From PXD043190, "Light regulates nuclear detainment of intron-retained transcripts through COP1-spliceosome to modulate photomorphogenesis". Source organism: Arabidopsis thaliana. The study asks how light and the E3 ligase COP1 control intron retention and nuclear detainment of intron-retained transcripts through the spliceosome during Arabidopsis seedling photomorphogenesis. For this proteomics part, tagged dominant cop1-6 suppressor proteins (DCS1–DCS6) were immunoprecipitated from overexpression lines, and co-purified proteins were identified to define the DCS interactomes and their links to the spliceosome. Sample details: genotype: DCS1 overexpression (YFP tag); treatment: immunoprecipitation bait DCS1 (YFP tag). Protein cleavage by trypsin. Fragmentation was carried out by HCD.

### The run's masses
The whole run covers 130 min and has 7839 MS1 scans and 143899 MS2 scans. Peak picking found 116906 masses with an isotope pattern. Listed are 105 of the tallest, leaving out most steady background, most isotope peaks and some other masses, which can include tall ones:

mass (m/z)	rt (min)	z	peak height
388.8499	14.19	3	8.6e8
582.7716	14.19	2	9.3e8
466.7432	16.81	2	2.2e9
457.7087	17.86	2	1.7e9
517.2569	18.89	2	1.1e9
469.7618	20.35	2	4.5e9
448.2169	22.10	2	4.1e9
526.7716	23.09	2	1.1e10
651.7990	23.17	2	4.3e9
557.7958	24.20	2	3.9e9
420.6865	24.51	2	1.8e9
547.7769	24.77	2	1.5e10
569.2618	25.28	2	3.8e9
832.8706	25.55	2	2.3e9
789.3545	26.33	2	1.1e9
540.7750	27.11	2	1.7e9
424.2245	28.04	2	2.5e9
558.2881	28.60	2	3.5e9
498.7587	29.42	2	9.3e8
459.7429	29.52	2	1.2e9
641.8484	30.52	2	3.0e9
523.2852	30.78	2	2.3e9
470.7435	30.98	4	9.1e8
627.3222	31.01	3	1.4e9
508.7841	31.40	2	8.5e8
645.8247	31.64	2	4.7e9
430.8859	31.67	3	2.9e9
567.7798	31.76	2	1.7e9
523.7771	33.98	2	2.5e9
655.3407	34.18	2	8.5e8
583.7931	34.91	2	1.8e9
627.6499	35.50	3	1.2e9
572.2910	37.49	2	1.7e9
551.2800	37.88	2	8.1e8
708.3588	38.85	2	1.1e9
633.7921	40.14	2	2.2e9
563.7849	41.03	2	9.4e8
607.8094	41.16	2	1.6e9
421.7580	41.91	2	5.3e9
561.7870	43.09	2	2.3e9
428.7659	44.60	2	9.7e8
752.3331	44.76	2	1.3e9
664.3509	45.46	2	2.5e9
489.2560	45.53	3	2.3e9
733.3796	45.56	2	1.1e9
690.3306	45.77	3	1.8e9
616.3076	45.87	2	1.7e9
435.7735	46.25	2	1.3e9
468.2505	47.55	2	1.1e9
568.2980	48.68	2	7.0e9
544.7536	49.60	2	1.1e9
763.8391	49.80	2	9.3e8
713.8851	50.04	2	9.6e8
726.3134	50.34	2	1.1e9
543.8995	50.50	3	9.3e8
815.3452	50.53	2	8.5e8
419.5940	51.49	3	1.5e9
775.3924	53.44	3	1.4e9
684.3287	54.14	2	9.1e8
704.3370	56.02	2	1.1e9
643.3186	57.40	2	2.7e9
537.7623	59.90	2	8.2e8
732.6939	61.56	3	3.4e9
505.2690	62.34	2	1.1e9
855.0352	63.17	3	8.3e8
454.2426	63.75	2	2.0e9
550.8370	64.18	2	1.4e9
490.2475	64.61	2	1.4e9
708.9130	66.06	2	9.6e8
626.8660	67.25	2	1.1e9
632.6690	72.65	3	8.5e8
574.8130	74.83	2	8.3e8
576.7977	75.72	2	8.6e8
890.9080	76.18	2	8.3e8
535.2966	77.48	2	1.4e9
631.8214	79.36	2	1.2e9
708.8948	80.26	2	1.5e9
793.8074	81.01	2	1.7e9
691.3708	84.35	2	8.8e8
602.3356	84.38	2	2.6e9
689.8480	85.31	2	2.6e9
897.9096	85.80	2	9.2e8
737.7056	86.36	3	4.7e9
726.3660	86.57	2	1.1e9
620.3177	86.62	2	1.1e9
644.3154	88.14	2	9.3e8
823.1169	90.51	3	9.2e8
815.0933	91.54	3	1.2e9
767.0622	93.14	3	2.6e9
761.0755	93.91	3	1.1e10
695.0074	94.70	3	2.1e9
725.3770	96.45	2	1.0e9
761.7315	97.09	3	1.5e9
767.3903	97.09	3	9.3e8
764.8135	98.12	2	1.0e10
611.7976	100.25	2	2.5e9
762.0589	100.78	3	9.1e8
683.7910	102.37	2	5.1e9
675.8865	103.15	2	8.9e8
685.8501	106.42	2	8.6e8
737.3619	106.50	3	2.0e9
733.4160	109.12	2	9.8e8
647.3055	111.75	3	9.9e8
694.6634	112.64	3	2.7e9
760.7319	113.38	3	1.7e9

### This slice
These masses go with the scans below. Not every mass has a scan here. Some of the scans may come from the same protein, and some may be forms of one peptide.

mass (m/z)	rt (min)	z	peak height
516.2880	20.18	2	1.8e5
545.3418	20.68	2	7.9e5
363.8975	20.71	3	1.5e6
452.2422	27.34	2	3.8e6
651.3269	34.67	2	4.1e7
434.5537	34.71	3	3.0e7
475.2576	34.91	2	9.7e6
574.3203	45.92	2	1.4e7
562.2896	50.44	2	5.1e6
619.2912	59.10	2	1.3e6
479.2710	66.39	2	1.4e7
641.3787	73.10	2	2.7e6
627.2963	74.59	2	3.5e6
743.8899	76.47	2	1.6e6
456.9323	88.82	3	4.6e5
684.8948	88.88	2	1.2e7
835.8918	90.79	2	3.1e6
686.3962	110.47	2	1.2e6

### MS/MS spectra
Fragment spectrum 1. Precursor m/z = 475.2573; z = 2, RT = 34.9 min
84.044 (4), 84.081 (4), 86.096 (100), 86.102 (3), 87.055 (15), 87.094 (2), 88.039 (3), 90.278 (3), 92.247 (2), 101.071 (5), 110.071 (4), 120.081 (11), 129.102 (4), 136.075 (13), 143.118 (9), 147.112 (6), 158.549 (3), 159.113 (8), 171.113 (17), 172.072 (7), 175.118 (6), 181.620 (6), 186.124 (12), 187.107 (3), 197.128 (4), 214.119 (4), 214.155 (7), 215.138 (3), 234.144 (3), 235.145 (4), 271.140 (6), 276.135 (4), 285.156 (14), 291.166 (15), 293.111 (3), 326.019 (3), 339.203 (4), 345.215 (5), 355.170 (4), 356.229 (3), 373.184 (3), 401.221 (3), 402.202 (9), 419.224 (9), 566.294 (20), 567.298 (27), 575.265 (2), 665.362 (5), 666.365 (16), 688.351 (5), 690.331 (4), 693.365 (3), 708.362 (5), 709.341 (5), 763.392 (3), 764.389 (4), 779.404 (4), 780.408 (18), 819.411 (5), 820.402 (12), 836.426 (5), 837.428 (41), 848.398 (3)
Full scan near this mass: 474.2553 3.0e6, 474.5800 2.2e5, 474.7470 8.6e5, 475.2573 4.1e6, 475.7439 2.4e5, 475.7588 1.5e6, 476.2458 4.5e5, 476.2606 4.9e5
Fragment assignments:
  86.10 immonium L/I
  566.29 y5
  171.11 b2
  87.06 immonium N
  291.17 y3
  285.16 b3
  186.12 internal NV-CO
  120.08 immonium F
  402.20 y4-NH3
  419.22 y4
  143.12 a2
  172.07 internal GN
  147.11 y1
  271.14 internal GNV
  665.36 y6
  836.43 y8
  101.07 immonium Q
  84.08 immonium K-NH3
  129.10 y1-H2O
  84.04 immonium Q-NH3
  276.14 internal FQ
  779.40 y7
  214.12 internal NV
  234.14 y2
Shortlist:
1) LGNVFQGSK - 99%

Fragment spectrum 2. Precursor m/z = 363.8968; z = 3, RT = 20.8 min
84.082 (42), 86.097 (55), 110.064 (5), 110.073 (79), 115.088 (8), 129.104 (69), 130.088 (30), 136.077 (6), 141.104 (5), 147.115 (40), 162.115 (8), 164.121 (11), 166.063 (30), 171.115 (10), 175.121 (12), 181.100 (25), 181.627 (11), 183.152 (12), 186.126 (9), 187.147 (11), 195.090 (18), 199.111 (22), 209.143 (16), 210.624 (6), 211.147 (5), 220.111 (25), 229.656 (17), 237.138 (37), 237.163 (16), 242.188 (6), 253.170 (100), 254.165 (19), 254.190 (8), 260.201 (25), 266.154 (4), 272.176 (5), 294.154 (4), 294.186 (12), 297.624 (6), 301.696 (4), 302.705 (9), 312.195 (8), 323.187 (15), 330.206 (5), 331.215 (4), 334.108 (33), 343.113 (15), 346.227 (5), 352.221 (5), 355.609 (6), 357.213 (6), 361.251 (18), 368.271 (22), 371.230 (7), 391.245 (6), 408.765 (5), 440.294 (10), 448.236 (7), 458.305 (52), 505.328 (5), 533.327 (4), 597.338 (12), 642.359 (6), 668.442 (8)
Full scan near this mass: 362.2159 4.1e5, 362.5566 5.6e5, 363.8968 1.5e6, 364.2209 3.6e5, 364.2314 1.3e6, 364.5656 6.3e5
Fragment assignments:
  110.07 immonium H
  129.10 y1-H2O
  86.10 immonium L/I
  458.31 y4
  84.08 immonium K-NH3
  147.12 y1
  237.14 b2
  130.09 y1-NH3
  260.20 y2
  361.25 y3
  229.66 y4(2+)
  209.14 a2
  323.19 internal HGK
  294.19 internal LPT-H2O
  440.29 y4-H2O
  668.44 y6
  312.20 internal LPT
  242.19 y2-H2O
Shortlist:
1) VHGKPLPTIK - 99%

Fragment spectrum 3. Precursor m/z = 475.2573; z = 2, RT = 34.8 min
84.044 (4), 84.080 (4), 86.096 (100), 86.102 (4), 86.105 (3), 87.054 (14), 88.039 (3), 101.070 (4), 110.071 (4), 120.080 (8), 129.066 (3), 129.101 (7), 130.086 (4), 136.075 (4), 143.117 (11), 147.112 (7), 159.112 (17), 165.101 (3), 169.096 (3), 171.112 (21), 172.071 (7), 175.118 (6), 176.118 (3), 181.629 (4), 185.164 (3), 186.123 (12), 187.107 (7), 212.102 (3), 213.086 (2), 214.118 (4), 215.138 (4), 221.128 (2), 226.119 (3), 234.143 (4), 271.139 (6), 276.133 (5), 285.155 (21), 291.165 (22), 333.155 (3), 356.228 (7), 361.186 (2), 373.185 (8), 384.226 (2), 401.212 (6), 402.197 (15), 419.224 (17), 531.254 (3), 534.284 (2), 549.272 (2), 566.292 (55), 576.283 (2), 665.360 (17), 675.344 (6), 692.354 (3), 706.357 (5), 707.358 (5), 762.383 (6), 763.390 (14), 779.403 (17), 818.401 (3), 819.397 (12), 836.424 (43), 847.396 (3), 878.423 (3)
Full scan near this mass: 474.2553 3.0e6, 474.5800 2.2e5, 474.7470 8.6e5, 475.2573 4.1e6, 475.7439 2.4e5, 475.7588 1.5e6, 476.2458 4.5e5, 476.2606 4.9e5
The same precursor as scan 1 and at about the same time. Shared peaks include scan 1's y1, y2, y3, y4, y5, y6, y7 and y8.
Fragment assignments:
  86.10 immonium L/I
  566.29 y5
  836.42 y8
  291.17 y3
  171.11 b2
  285.16 b3
  665.36 y6
  419.22 y4
  779.40 y7
  402.20 y4-NH3
  87.05 immonium N
  819.40 y8-NH3
  186.12 internal NV-CO
  143.12 a2
  120.08 immonium F
  129.10 y1-H2O
  356.23 a4
  147.11 y1
  172.07 internal GN
  271.14 internal GNV
  762.38 y7-NH3
  401.21 y4-H2O
  276.13 internal FQ
  84.08 immonium K-NH3
  234.14 y2
  214.12 internal NV
  130.09 y1-NH3
  101.07 immonium Q
  84.04 immonium Q-NH3
  333.16 internal FQG
  361.19 internal NVF
  384.23 b4
Shortlist:
1) LGNVFQGSK - 99%

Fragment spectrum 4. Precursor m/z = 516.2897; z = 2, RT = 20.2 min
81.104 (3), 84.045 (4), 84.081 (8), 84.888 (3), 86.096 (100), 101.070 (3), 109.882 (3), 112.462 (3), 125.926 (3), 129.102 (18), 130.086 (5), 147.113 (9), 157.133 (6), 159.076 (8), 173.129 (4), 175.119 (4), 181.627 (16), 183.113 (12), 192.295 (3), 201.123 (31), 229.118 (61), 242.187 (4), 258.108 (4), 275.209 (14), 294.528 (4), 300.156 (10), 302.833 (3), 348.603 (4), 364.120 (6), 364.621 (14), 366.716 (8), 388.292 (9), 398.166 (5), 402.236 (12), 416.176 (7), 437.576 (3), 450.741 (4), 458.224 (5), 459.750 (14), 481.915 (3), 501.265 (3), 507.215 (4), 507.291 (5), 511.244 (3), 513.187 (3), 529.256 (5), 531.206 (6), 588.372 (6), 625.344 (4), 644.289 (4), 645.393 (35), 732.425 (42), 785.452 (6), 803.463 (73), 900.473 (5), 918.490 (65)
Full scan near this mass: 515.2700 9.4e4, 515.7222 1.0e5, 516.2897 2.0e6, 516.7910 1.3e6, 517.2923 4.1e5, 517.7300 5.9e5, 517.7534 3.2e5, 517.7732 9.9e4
Fragment assignments:
  86.10 immonium L/I
  803.46 y8
  918.49 y9
  229.12 b2
  732.43 y7
  645.39 y6
  201.12 a2
  129.10 y1-H2O
  459.75 y9(2+)
  275.21 y2
  402.24 y8(2+)
  300.16 b3
  388.29 y3
  147.11 y1
  366.72 y7(2+)
  84.08 immonium K-NH3
  159.08 internal AS
  785.45 y8-H2O
  588.37 y5
  507.29 precursor-H2O(2+)
  900.47 y9-H2O
  130.09 y1-NH3
  644.29 b7
  450.74 y9-H2O(2+)
  258.11 internal GAE
  242.19 internal IK
  84.05 immonium E-H2O
Shortlist:
1) IDASGAEIKK - 99%

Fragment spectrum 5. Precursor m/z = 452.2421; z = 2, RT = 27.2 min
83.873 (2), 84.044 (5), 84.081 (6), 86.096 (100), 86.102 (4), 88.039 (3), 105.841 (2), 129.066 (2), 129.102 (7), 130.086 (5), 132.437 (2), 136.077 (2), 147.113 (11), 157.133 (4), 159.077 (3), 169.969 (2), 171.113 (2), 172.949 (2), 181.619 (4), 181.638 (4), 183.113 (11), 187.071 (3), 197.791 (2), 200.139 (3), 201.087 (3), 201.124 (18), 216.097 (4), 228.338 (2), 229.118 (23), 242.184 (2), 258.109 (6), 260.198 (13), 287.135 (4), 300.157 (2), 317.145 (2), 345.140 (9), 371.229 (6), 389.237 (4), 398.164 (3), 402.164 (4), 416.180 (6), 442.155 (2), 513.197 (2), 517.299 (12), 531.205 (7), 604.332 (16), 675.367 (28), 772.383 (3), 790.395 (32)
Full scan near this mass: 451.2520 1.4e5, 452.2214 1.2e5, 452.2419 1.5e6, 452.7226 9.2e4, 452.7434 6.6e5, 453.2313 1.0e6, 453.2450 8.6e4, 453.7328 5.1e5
Against scan 4, this peptide measures about 128.10 Da lighter. Recurring here: scan 4's b2, b3 and y1. Moved by the same mass: scan 4's y3 to 260.20 (y2 here), y6 to 517.30 (y5 here), y7 to 604.33 (y6 here), y8 to 675.37 (y7 here), y9 to 790.40 (y8 here).
Fragment assignments:
  86.10 immonium L/I
  790.40 y8
  675.37 y7
  229.12 b2
  201.12 a2
  604.33 y6
  260.20 y2
  517.30 y5
  147.11 y1
  345.14 internal SGAE
  129.10 y1-H2O
  258.11 internal GAE
  371.23 y3-H2O
  84.08 immonium K-NH3
  84.04 immonium E-H2O
  130.09 y1-NH3
  216.10 internal ASG
  389.24 y3
  287.14 internal ASGA
  88.04 immonium D
  159.08 internal AS
  772.38 y8-H2O
  201.09 internal AE
  187.07 internal DA
  129.07 internal GA
  242.18 y2-H2O
  300.16 b3
Shortlist:
1) IDASGAEIK - 99%

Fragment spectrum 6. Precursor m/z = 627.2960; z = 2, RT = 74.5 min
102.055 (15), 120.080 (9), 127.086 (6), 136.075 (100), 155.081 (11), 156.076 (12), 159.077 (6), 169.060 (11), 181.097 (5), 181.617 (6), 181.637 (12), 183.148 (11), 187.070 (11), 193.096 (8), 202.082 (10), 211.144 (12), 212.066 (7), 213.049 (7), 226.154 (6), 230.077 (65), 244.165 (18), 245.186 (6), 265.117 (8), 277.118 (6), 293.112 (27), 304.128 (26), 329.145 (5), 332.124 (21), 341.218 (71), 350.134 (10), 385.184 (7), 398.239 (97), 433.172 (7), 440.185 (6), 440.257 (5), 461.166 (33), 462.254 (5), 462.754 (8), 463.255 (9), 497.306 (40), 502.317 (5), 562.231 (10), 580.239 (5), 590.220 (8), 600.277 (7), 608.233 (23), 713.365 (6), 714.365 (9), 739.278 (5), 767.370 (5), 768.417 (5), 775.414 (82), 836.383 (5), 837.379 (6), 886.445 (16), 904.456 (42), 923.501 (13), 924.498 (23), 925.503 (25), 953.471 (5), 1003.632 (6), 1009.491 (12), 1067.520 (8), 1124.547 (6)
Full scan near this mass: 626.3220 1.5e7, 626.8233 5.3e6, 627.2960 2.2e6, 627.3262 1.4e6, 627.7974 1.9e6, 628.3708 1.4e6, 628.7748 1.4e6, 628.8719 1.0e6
Fragment assignments:
  136.08 immonium Y
  398.24 y4
  775.41 y7
  341.22 y3
  904.46 y8
  497.31 y5
  461.17 b4-H2O
  293.11 internal YE
  608.23 b5-H2O
  332.12 b3-H2O
  244.17 y2
  886.45 y8-H2O
  102.06 a1
  155.08 internal GP
  169.06 b2-H2O
  187.07 b2
  350.13 b3
  120.08 immonium F
  265.12 internal YE-CO
  1067.52 y9
  159.08 a2
  127.09 internal GP-CO
  1124.55 y10
  277.12 internal EF
  226.15 y2-H2O
  739.28 b6-H2O
Shortlist:
1) EGYEFMVGPPK - 99%

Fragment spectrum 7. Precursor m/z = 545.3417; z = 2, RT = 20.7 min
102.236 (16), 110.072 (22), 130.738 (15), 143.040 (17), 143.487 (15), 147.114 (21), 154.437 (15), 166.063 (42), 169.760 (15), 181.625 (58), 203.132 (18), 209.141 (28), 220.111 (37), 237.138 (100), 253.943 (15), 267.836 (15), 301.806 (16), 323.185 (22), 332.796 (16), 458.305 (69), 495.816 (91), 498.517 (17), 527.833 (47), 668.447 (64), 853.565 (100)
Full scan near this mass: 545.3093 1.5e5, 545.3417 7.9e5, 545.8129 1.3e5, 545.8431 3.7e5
Same neutral mass as scan 2, at another charge and at about the same time. Recurring here: scan 2's b2, y1, y4 and y6.
Fragment assignments:
  853.57 y8
  237.14 b2
  495.82 y9(2+)
  458.31 y4
  668.45 y6
  209.14 a2
  323.19 internal HGK
  110.07 immonium H
  147.11 y1
Shortlist:
1) VHGKPLPTIK - 99%

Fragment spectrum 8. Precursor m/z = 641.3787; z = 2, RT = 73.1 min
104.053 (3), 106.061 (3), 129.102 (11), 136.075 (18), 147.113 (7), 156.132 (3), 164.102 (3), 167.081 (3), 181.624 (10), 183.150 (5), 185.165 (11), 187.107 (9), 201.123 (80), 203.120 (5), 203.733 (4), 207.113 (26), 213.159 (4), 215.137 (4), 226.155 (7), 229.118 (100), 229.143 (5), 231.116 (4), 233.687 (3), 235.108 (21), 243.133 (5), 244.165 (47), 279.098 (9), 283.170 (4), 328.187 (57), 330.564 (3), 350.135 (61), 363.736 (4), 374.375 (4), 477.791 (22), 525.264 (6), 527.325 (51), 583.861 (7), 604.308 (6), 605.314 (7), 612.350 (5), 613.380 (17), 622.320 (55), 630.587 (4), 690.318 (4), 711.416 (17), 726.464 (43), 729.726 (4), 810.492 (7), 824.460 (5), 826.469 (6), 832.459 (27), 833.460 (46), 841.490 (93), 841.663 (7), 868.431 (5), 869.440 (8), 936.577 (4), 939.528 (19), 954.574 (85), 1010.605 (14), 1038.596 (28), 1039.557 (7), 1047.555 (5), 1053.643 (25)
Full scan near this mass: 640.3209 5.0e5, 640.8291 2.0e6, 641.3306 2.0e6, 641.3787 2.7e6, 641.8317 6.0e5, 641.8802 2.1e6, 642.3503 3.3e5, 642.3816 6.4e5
Fragment assignments:
  229.12 b2
  841.49 y7
  954.57 y8
  201.12 a2
  328.19 b3
  527.33 y9(2+)
  244.17 y2
  726.46 y6
  1038.60 b9
  1053.64 y9
  477.79 y8(2+)
  939.53 b8
  613.38 y5
  1010.61 a9
  185.17 internal IV-CO
  129.10 y1-H2O
  226.16 y2-H2O
  147.11 y1
  583.86 y10(2+)
  824.46 y7-NH3
  363.74 y6(2+)
  213.16 internal IV
Shortlist:
1) DIVIDINRVPK - 99%

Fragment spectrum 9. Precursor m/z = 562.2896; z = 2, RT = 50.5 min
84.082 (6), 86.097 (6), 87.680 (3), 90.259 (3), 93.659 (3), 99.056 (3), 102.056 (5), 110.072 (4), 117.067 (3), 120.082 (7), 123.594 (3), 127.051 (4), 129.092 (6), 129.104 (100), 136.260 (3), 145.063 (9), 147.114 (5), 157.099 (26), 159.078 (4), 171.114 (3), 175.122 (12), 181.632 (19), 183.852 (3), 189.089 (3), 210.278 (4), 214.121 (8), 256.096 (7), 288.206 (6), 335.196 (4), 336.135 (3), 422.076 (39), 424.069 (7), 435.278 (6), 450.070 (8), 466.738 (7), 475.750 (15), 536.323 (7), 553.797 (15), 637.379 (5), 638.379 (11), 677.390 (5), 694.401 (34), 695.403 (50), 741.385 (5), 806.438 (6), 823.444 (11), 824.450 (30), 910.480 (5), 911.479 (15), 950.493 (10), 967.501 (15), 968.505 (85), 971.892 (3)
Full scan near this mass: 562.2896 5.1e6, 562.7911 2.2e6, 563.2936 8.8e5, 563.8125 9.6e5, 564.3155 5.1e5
Fragment assignments:
  129.10 a2
  694.40 y6
  157.10 b2
  967.50 y9
  175.12 y1
  823.44 y7
  214.12 b3
  536.32 y4
  120.08 immonium F
  435.28 y3
  288.21 y2
  86.10 immonium L/I
  910.48 y8
  637.38 y5
  102.06 immonium E
Shortlist:
1) GVGSEGTTFLR - 99%

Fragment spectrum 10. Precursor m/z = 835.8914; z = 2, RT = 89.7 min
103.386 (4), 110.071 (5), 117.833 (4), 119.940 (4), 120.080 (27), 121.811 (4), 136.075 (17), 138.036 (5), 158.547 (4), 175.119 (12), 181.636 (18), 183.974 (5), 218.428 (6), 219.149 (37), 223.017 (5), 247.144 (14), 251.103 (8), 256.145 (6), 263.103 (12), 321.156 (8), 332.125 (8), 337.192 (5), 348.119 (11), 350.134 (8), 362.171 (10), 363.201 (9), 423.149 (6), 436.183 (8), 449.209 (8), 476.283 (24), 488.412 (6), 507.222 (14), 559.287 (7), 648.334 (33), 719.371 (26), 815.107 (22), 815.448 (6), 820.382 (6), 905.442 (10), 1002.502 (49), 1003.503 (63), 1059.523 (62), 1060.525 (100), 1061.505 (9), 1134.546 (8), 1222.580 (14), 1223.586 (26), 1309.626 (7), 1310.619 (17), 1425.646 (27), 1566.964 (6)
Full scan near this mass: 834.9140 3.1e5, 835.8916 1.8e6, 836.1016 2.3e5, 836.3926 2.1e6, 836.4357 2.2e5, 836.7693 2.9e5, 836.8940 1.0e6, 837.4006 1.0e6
Fragment assignments:
  1059.52 y10
  1002.50 y9
  219.15 a2
  648.33 y6
  120.08 immonium F
  719.37 y7
  476.28 y4
  136.08 immonium Y
  247.14 b2
  1222.58 y11
  175.12 y1
  263.10 internal FD
  362.17 b3
  905.44 y8
  363.20 y3
  251.10 internal SY
  332.13 internal FDS-H2O
  350.13 internal FDS
  449.21 b4
  1309.63 y12
  423.15 internal DSYG
Shortlist:
1) VFDSYGPWAGDISTR - 99%

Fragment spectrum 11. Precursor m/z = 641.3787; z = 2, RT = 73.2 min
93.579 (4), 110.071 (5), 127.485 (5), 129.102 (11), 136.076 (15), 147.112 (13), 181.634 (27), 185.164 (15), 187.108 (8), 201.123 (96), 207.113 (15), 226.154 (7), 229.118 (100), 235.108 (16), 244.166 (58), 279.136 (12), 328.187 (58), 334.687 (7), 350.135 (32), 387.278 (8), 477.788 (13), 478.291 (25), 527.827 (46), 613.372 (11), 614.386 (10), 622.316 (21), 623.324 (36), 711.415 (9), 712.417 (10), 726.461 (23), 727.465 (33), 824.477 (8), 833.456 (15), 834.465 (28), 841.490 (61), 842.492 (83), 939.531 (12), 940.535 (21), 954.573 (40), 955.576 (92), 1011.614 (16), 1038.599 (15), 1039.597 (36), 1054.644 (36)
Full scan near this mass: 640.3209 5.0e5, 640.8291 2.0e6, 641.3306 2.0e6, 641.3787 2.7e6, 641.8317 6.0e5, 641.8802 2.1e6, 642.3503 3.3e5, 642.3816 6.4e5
Same precursor as scan 8 and at about the same time. Recurring here: scan 8's b9, y1, y2, y5, y6, y7, y8 and y8(2+).
Fragment assignments:
  229.12 b2
  201.12 a2
  841.49 y7
  244.17 y2
  328.19 b3
  954.57 y8
  726.46 y6
  1038.60 b9
  147.11 y1
  477.79 y8(2+)
  939.53 b8
  129.10 y1-H2O
  613.37 y5
  226.15 y2-H2O
Shortlist:
1) DIVIDINRVPK - 99%

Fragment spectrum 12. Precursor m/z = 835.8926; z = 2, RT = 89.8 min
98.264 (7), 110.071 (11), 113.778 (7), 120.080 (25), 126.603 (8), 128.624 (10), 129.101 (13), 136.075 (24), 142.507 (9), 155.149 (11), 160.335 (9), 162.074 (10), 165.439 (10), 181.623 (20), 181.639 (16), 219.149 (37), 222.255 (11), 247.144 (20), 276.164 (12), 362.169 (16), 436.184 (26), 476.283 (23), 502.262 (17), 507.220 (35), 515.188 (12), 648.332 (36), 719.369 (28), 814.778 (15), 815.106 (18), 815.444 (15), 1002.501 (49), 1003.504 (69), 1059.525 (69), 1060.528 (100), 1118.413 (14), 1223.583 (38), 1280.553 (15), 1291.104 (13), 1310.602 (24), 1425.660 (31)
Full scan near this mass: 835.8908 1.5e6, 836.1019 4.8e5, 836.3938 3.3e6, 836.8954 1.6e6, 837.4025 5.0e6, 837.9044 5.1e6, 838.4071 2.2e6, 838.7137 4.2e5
The same precursor as scan 10 and at about the same time. Shared peaks include that scan's b2, b3, y4, y6, y7, y9 and y10.
Fragment assignments:
  1059.53 y10
  1002.50 y9
  219.15 a2
  648.33 y6
  719.37 y7
  120.08 immonium F
  136.08 immonium Y
  476.28 y4
  247.14 b2
  362.17 b3
  276.16 y2
Shortlist:
1) VFDSYGPWAGDISTR - 99%

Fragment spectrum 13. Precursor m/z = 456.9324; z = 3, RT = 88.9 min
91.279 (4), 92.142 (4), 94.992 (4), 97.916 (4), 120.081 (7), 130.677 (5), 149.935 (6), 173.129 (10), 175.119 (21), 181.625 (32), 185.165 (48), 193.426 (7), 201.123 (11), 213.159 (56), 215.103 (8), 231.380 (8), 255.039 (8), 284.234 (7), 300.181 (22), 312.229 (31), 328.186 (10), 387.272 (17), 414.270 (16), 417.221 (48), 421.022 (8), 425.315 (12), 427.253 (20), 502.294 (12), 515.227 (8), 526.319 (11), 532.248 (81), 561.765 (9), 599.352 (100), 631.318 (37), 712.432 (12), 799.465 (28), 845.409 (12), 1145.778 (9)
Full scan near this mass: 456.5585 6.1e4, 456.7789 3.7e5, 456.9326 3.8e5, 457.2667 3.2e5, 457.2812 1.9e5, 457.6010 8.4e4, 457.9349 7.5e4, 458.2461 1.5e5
Fragment assignments:
  532.25 y4
  213.16 b2
  185.17 a2
  417.22 y3
  631.32 y5
  312.23 b3
  175.12 y1
  427.25 internal VIVD
  425.32 b4
  845.41 y7
  328.19 internal IVD
  515.23 y4-NH3
  215.10 internal VD
  284.23 a3
Shortlist:
1) LVVIVDVVDQNR - 99%

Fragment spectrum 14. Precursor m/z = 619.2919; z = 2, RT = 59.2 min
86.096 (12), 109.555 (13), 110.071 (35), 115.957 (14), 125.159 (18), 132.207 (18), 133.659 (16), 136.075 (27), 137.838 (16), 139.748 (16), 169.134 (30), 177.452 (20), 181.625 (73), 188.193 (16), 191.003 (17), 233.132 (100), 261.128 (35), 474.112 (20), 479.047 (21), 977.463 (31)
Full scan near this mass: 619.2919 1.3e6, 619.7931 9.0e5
Fragment assignments: none
Shortlist: no reliable match

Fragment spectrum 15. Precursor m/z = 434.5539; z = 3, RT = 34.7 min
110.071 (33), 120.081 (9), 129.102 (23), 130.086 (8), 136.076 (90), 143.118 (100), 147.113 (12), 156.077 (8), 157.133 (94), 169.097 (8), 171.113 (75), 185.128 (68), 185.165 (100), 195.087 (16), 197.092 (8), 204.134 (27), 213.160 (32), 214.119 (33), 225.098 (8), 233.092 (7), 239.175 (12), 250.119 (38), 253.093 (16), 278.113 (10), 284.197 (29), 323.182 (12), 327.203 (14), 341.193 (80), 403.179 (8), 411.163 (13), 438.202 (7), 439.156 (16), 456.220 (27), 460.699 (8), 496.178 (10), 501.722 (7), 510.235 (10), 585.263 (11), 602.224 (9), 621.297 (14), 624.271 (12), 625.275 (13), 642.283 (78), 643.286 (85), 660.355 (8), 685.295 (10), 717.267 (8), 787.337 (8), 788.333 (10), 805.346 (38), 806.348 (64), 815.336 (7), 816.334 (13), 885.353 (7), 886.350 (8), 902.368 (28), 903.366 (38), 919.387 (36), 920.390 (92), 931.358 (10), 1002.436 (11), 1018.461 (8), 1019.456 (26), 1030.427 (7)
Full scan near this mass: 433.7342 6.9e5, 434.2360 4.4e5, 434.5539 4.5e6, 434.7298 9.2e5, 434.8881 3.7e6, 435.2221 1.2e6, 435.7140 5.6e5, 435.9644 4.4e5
Fragment assignments:
  185.17 internal LV-CO
  143.12 a2
  157.13 internal AL-CO
  136.08 immonium Y
  341.19 y3
  642.28 y6
  171.11 b2
  185.13 internal AL
  250.12 internal NY-CO
  805.35 y7
  919.39 y8
  110.07 immonium H
  214.12 internal VN
  213.16 internal LV
  284.20 b3
  902.37 y8-NH3
  204.13 y2
  456.22 y4
  129.10 y1-H2O
  253.09 internal DH
  195.09 internal HG
  439.16 internal GEDH
  327.20 internal LVN
  624.27 y6-H2O
  147.11 y1
  323.18 y3-H2O
  585.26 y5
  278.11 internal NY
  130.09 y1-NH3
  403.18 y7(2+)
  787.34 y7-H2O
  225.10 internal DH-CO
  1018.46 y9
Shortlist:
1) VALVNYGEDHGK - 99%

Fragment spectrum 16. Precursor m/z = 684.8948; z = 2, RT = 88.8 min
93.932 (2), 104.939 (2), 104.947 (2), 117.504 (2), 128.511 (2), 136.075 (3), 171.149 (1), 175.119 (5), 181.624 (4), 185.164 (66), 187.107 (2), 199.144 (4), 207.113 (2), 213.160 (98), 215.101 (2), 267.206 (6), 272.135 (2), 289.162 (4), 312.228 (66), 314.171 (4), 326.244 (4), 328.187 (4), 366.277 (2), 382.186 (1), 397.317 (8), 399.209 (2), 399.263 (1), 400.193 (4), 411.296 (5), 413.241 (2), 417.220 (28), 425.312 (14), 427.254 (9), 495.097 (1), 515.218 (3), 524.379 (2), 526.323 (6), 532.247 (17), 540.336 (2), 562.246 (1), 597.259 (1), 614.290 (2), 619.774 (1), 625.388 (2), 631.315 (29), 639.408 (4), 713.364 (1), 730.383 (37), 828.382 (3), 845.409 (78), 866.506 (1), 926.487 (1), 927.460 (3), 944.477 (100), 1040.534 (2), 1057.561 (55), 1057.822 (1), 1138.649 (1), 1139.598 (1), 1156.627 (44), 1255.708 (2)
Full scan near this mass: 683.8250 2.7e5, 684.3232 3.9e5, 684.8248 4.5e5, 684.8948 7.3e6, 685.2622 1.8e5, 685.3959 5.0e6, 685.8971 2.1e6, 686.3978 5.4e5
Same neutral mass as scan 13, in a different charge state and at about the same time. The peaks in common include that scan's b2, b3, b4, y1, y3, y4, y5 and y7.
Fragment assignments:
  944.48 y8
  213.16 b2
  845.41 y7
  185.16 a2
  312.23 b3
  1057.56 y9
  1156.63 y10
  730.38 y6
  631.32 y5
  417.22 y3
  532.25 y4
  425.31 b4
  427.25 internal VIVD
  397.32 a4
  175.12 y1
  411.30 internal VVIV
  639.41 b6
  199.14 internal VV
  400.19 y3-NH3
  328.19 internal IVD
  314.17 internal VDV
  289.16 y2
  828.38 y7-NH3
  927.46 y8-NH3
  515.22 y4-NH3
  272.14 y2-NH3
  413.24 internal VDVV
  614.29 y5-NH3
  399.21 y3-H2O
  187.11 internal VD-CO
  215.10 internal VD
  524.38 b5
  1255.71 y11
  1040.53 y9-NH3
  1139.60 y10-NH3
  171.15 internal VV-CO
Shortlist:
1) LVVIVDVVDQNR - 99%

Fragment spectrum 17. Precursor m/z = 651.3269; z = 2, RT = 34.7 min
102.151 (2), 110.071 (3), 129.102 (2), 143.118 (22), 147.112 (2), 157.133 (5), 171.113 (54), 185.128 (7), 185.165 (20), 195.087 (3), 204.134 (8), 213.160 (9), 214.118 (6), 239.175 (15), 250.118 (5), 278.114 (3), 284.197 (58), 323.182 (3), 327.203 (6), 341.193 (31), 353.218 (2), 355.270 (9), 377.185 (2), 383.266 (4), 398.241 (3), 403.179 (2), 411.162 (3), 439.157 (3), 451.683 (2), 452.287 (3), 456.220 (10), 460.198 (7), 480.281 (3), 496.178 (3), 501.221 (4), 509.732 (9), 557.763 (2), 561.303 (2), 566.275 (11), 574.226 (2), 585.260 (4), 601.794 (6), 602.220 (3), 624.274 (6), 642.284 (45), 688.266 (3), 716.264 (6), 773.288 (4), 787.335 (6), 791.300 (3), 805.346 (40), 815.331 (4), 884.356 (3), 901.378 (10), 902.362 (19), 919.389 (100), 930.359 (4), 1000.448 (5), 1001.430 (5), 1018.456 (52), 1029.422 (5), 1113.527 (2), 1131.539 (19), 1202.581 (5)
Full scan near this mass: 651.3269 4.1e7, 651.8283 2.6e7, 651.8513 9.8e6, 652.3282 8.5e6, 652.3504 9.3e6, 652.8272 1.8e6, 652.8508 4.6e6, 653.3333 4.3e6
Same neutral mass as scan 15, at another charge and at about the same time. The peaks in common include scan 15's y3, y4, y5, y6, y7, y7(2+), y8 and y9.
Fragment assignments:
  919.39 y8
  284.20 b3
  171.11 b2
  1018.46 y9
  642.28 y6
  805.35 y7
  341.19 y3
  143.12 a2
  185.17 internal LV-CO
  1131.54 y10
  902.36 y8-NH3
  566.28 y10(2+)
  456.22 y4
  901.38 y8-H2O
  213.16 internal LV
  509.73 y9(2+)
  355.27 a4
  204.13 y2
  460.20 y8(2+)
  185.13 internal AL
  787.34 y7-H2O
  214.12 internal VN
  601.79 y11(2+)
  327.20 internal LVN
  624.27 y6-H2O
  157.13 internal AL-CO
  1202.58 y11
  1000.45 y9-H2O
  1001.43 y9-NH3
  250.12 internal NY-CO
  585.26 y5
  501.22 y9-NH3(2+)
  383.27 b4
  323.18 y3-H2O
  110.07 immonium H
  278.11 internal NY
  398.24 internal ALVN
  439.16 internal GEDH
  480.28 b5-NH3
  195.09 internal HG
  377.19 internal VNY
  147.11 y1
  403.18 y7(2+)
  451.68 y8-NH3(2+)
  1113.53 y10-H2O
  129.10 y1-H2O
  557.76 y10-NH3(2+)
Shortlist:
1) VALVNYGEDHGK - 99%

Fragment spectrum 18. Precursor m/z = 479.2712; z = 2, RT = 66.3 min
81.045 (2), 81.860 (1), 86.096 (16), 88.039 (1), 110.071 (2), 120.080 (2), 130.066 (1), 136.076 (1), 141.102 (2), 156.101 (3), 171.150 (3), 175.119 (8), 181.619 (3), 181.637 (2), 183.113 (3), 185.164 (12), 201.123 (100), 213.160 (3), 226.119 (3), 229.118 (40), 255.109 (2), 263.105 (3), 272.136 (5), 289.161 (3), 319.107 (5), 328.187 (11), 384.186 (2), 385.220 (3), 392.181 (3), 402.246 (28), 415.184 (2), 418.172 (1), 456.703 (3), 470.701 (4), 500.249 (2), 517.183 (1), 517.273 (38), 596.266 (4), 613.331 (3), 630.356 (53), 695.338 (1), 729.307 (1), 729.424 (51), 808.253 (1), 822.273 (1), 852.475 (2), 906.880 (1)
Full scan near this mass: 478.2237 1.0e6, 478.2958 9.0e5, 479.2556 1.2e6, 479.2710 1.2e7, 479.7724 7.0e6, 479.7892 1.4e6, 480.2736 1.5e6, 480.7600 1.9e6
Against scan 8, the neutral mass is about 324.21 Da lighter. Recurring here: scan 8's b2 and b3. Shifted by that mass: that scan's y5 to 289.16 (y2 here), y6 to 402.25 (y3 here), y7 to 517.27 (y4 here), y8 to 630.36 (y5 here), y9 to 729.42 (y6 here).
Fragment assignments:
  201.12 a2
  630.36 y5
  729.42 y6
  229.12 b2
  517.27 y4
  402.25 y3
  86.10 immonium L/I
  185.16 internal IV-CO
  328.19 b3
  175.12 y1
  272.14 y2-NH3
  213.16 internal IV
  613.33 y5-NH3
  385.22 y3-NH3
  289.16 y2
  500.25 y4-NH3
  88.04 a1
Shortlist:
1) DIVIDINR - 99%

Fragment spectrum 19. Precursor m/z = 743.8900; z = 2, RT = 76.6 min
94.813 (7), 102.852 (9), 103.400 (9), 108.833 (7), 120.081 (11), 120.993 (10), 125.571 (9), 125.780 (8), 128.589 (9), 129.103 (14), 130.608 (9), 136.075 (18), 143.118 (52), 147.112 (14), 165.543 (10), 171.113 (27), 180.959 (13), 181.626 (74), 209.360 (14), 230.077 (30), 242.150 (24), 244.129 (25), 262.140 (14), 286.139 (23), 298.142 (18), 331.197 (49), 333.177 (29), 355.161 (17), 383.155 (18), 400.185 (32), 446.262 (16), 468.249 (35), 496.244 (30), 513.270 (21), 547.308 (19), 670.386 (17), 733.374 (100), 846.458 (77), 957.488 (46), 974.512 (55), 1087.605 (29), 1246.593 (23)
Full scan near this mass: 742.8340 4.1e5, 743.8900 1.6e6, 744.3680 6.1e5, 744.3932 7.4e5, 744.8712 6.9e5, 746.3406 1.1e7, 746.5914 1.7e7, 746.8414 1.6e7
Fragment assignments:
  733.37 y7
  846.46 y8
  974.51 y9
  143.12 a2
  957.49 y9-NH3
  400.19 b4
  496.24 b5-NH3
  230.08 internal DN
  1087.61 y10
  333.18 y3
  171.11 b2
  244.13 y2-H2O
  242.15 internal IQ
  286.14 b3
  513.27 b5
  547.31 y5
  383.16 b4-NH3
  446.26 y4
  129.10 y1-H2O
  262.14 y2
  147.11 y1
Shortlist:
1) GIDNIQIGETIADK - 99%

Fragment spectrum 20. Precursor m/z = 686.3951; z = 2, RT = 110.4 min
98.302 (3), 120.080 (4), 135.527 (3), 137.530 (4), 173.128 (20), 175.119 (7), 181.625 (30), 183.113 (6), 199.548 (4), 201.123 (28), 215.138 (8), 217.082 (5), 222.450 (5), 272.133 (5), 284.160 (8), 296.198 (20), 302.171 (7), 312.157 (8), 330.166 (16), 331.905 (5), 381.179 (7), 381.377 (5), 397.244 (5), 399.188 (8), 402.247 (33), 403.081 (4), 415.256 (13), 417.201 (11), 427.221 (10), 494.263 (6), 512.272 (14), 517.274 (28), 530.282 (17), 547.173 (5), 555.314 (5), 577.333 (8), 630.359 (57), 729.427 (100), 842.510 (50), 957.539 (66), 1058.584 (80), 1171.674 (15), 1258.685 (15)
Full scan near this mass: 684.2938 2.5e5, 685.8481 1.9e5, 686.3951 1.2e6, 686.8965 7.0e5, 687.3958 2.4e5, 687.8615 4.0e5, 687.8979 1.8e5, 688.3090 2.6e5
Against scan 18, this peptide measures about 414.25 Da heavier. Shared peaks include that scan's y1, y3, y4, y5 and y6.
Fragment assignments:
  729.43 y6
  1058.58 y9
  957.54 y8
  630.36 y5
  842.51 y7
  402.25 y3
  517.27 y4
  201.12 b2
  296.20 b3-H2O
  173.13 a2
  530.28 b5
  330.17 internal LTD
  1171.67 y10
  512.27 b5-H2O
  415.26 b4
  417.20 internal SLTD
  215.14 internal LT
  284.16 internal SLT-H2O
  577.33 y10-H2O(2+)
  312.16 internal LTD-H2O
  175.12 y1
  302.17 internal SLT
  183.11 b2-H2O
  397.24 b4-H2O
  272.13 y2-NH3
  217.08 internal TD
Shortlist:
1) LSLTDIVIDINR - 99%

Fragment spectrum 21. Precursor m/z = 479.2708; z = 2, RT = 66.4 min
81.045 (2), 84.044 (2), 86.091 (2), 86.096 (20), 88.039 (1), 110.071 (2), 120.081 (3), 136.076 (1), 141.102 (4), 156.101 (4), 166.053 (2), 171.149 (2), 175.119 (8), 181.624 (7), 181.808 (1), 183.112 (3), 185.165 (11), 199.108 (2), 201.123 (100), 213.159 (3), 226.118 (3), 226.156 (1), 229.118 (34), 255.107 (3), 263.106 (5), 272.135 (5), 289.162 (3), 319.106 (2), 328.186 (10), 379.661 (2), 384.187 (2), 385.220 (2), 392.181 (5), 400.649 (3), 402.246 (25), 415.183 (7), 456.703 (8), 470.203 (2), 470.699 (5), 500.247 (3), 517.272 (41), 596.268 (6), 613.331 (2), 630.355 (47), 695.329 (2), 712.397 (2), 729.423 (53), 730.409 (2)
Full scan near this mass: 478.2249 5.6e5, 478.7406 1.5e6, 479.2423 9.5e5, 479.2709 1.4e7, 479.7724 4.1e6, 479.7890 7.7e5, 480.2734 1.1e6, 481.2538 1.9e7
Same precursor as scan 18 and at about the same time. Recurring here: that scan's b2, b3, y1, y2, y3, y4, y5 and y6.
Fragment assignments:
  201.12 a2
  729.42 y6
  630.36 y5
  517.27 y4
  229.12 b2
  402.25 y3
  86.10 immonium L/I
  185.17 internal IV-CO
  328.19 b3
  175.12 y1
  272.14 y2-NH3
  213.16 internal IV
  289.16 y2
  500.25 y4-NH3
  613.33 y5-NH3
  385.22 y3-NH3
  712.40 y6-NH3
  88.04 a1
Shortlist:
1) DIVIDINR - 99%

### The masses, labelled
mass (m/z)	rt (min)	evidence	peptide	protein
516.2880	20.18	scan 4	IDASGAEIKK	hypothetical protein (A0A384LIF6)
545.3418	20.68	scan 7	VHGKPLPTIK	SVR3
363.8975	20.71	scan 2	VHGKPLPTIK	SVR3
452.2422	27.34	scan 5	IDASGAEIK	hypothetical protein (A0A384LIF6)
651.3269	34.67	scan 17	VALVNYGEDHGK	RPL14B
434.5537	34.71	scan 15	VALVNYGEDHGK	RPL14B
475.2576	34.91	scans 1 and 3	LGNVFQGSK	hypothetical protein (A0A384LIF6)
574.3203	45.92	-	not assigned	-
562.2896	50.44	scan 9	GVGSEGTTFLR	SVR3
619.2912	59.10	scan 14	not assigned	-
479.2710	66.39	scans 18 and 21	DIVIDINR	RPL14B (or a close relative)
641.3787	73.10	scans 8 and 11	DIVIDINRVPK	RPL14B (or a close relative)
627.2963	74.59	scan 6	EGYEFMVGPPK	SVR3
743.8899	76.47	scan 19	GIDNIQIGETIADK	SVR3
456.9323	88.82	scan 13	LVVIVDVVDQNR	RPL14B (or a close relative)
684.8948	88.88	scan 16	LVVIVDVVDQNR	RPL14B (or a close relative)
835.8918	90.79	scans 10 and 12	VFDSYGPWAGDISTR	SVR3
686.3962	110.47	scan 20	LSLTDIVIDINR	RPL14B (or a close relative)

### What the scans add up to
- Scans 1, 3, 4 and 5: 3 peptides of hypothetical protein (At4g39150, A0A384LIF6). These scans cover residues 15-24 and 308-316 of its 345 residues.
- Scans 2, 6, 7, 9, 10, 12 and 19: 5 peptides of Putative elongation factor TypA-like SVR3, chloroplastic (SVR3, F4K410). These scans cover residues 355-378, 453-463, 508-518 and 546-560 of its 675 residues.
- Scans 8, 11, 13, 15, 16, 17, 18, 20 and 21: 5 peptides of Large ribosomal subunit protein eL14y (RPL14B, Q9T043). These scans cover residues 12-35 and 53-67 of its 134 residues. 4 of the peptides could also come from a close relative.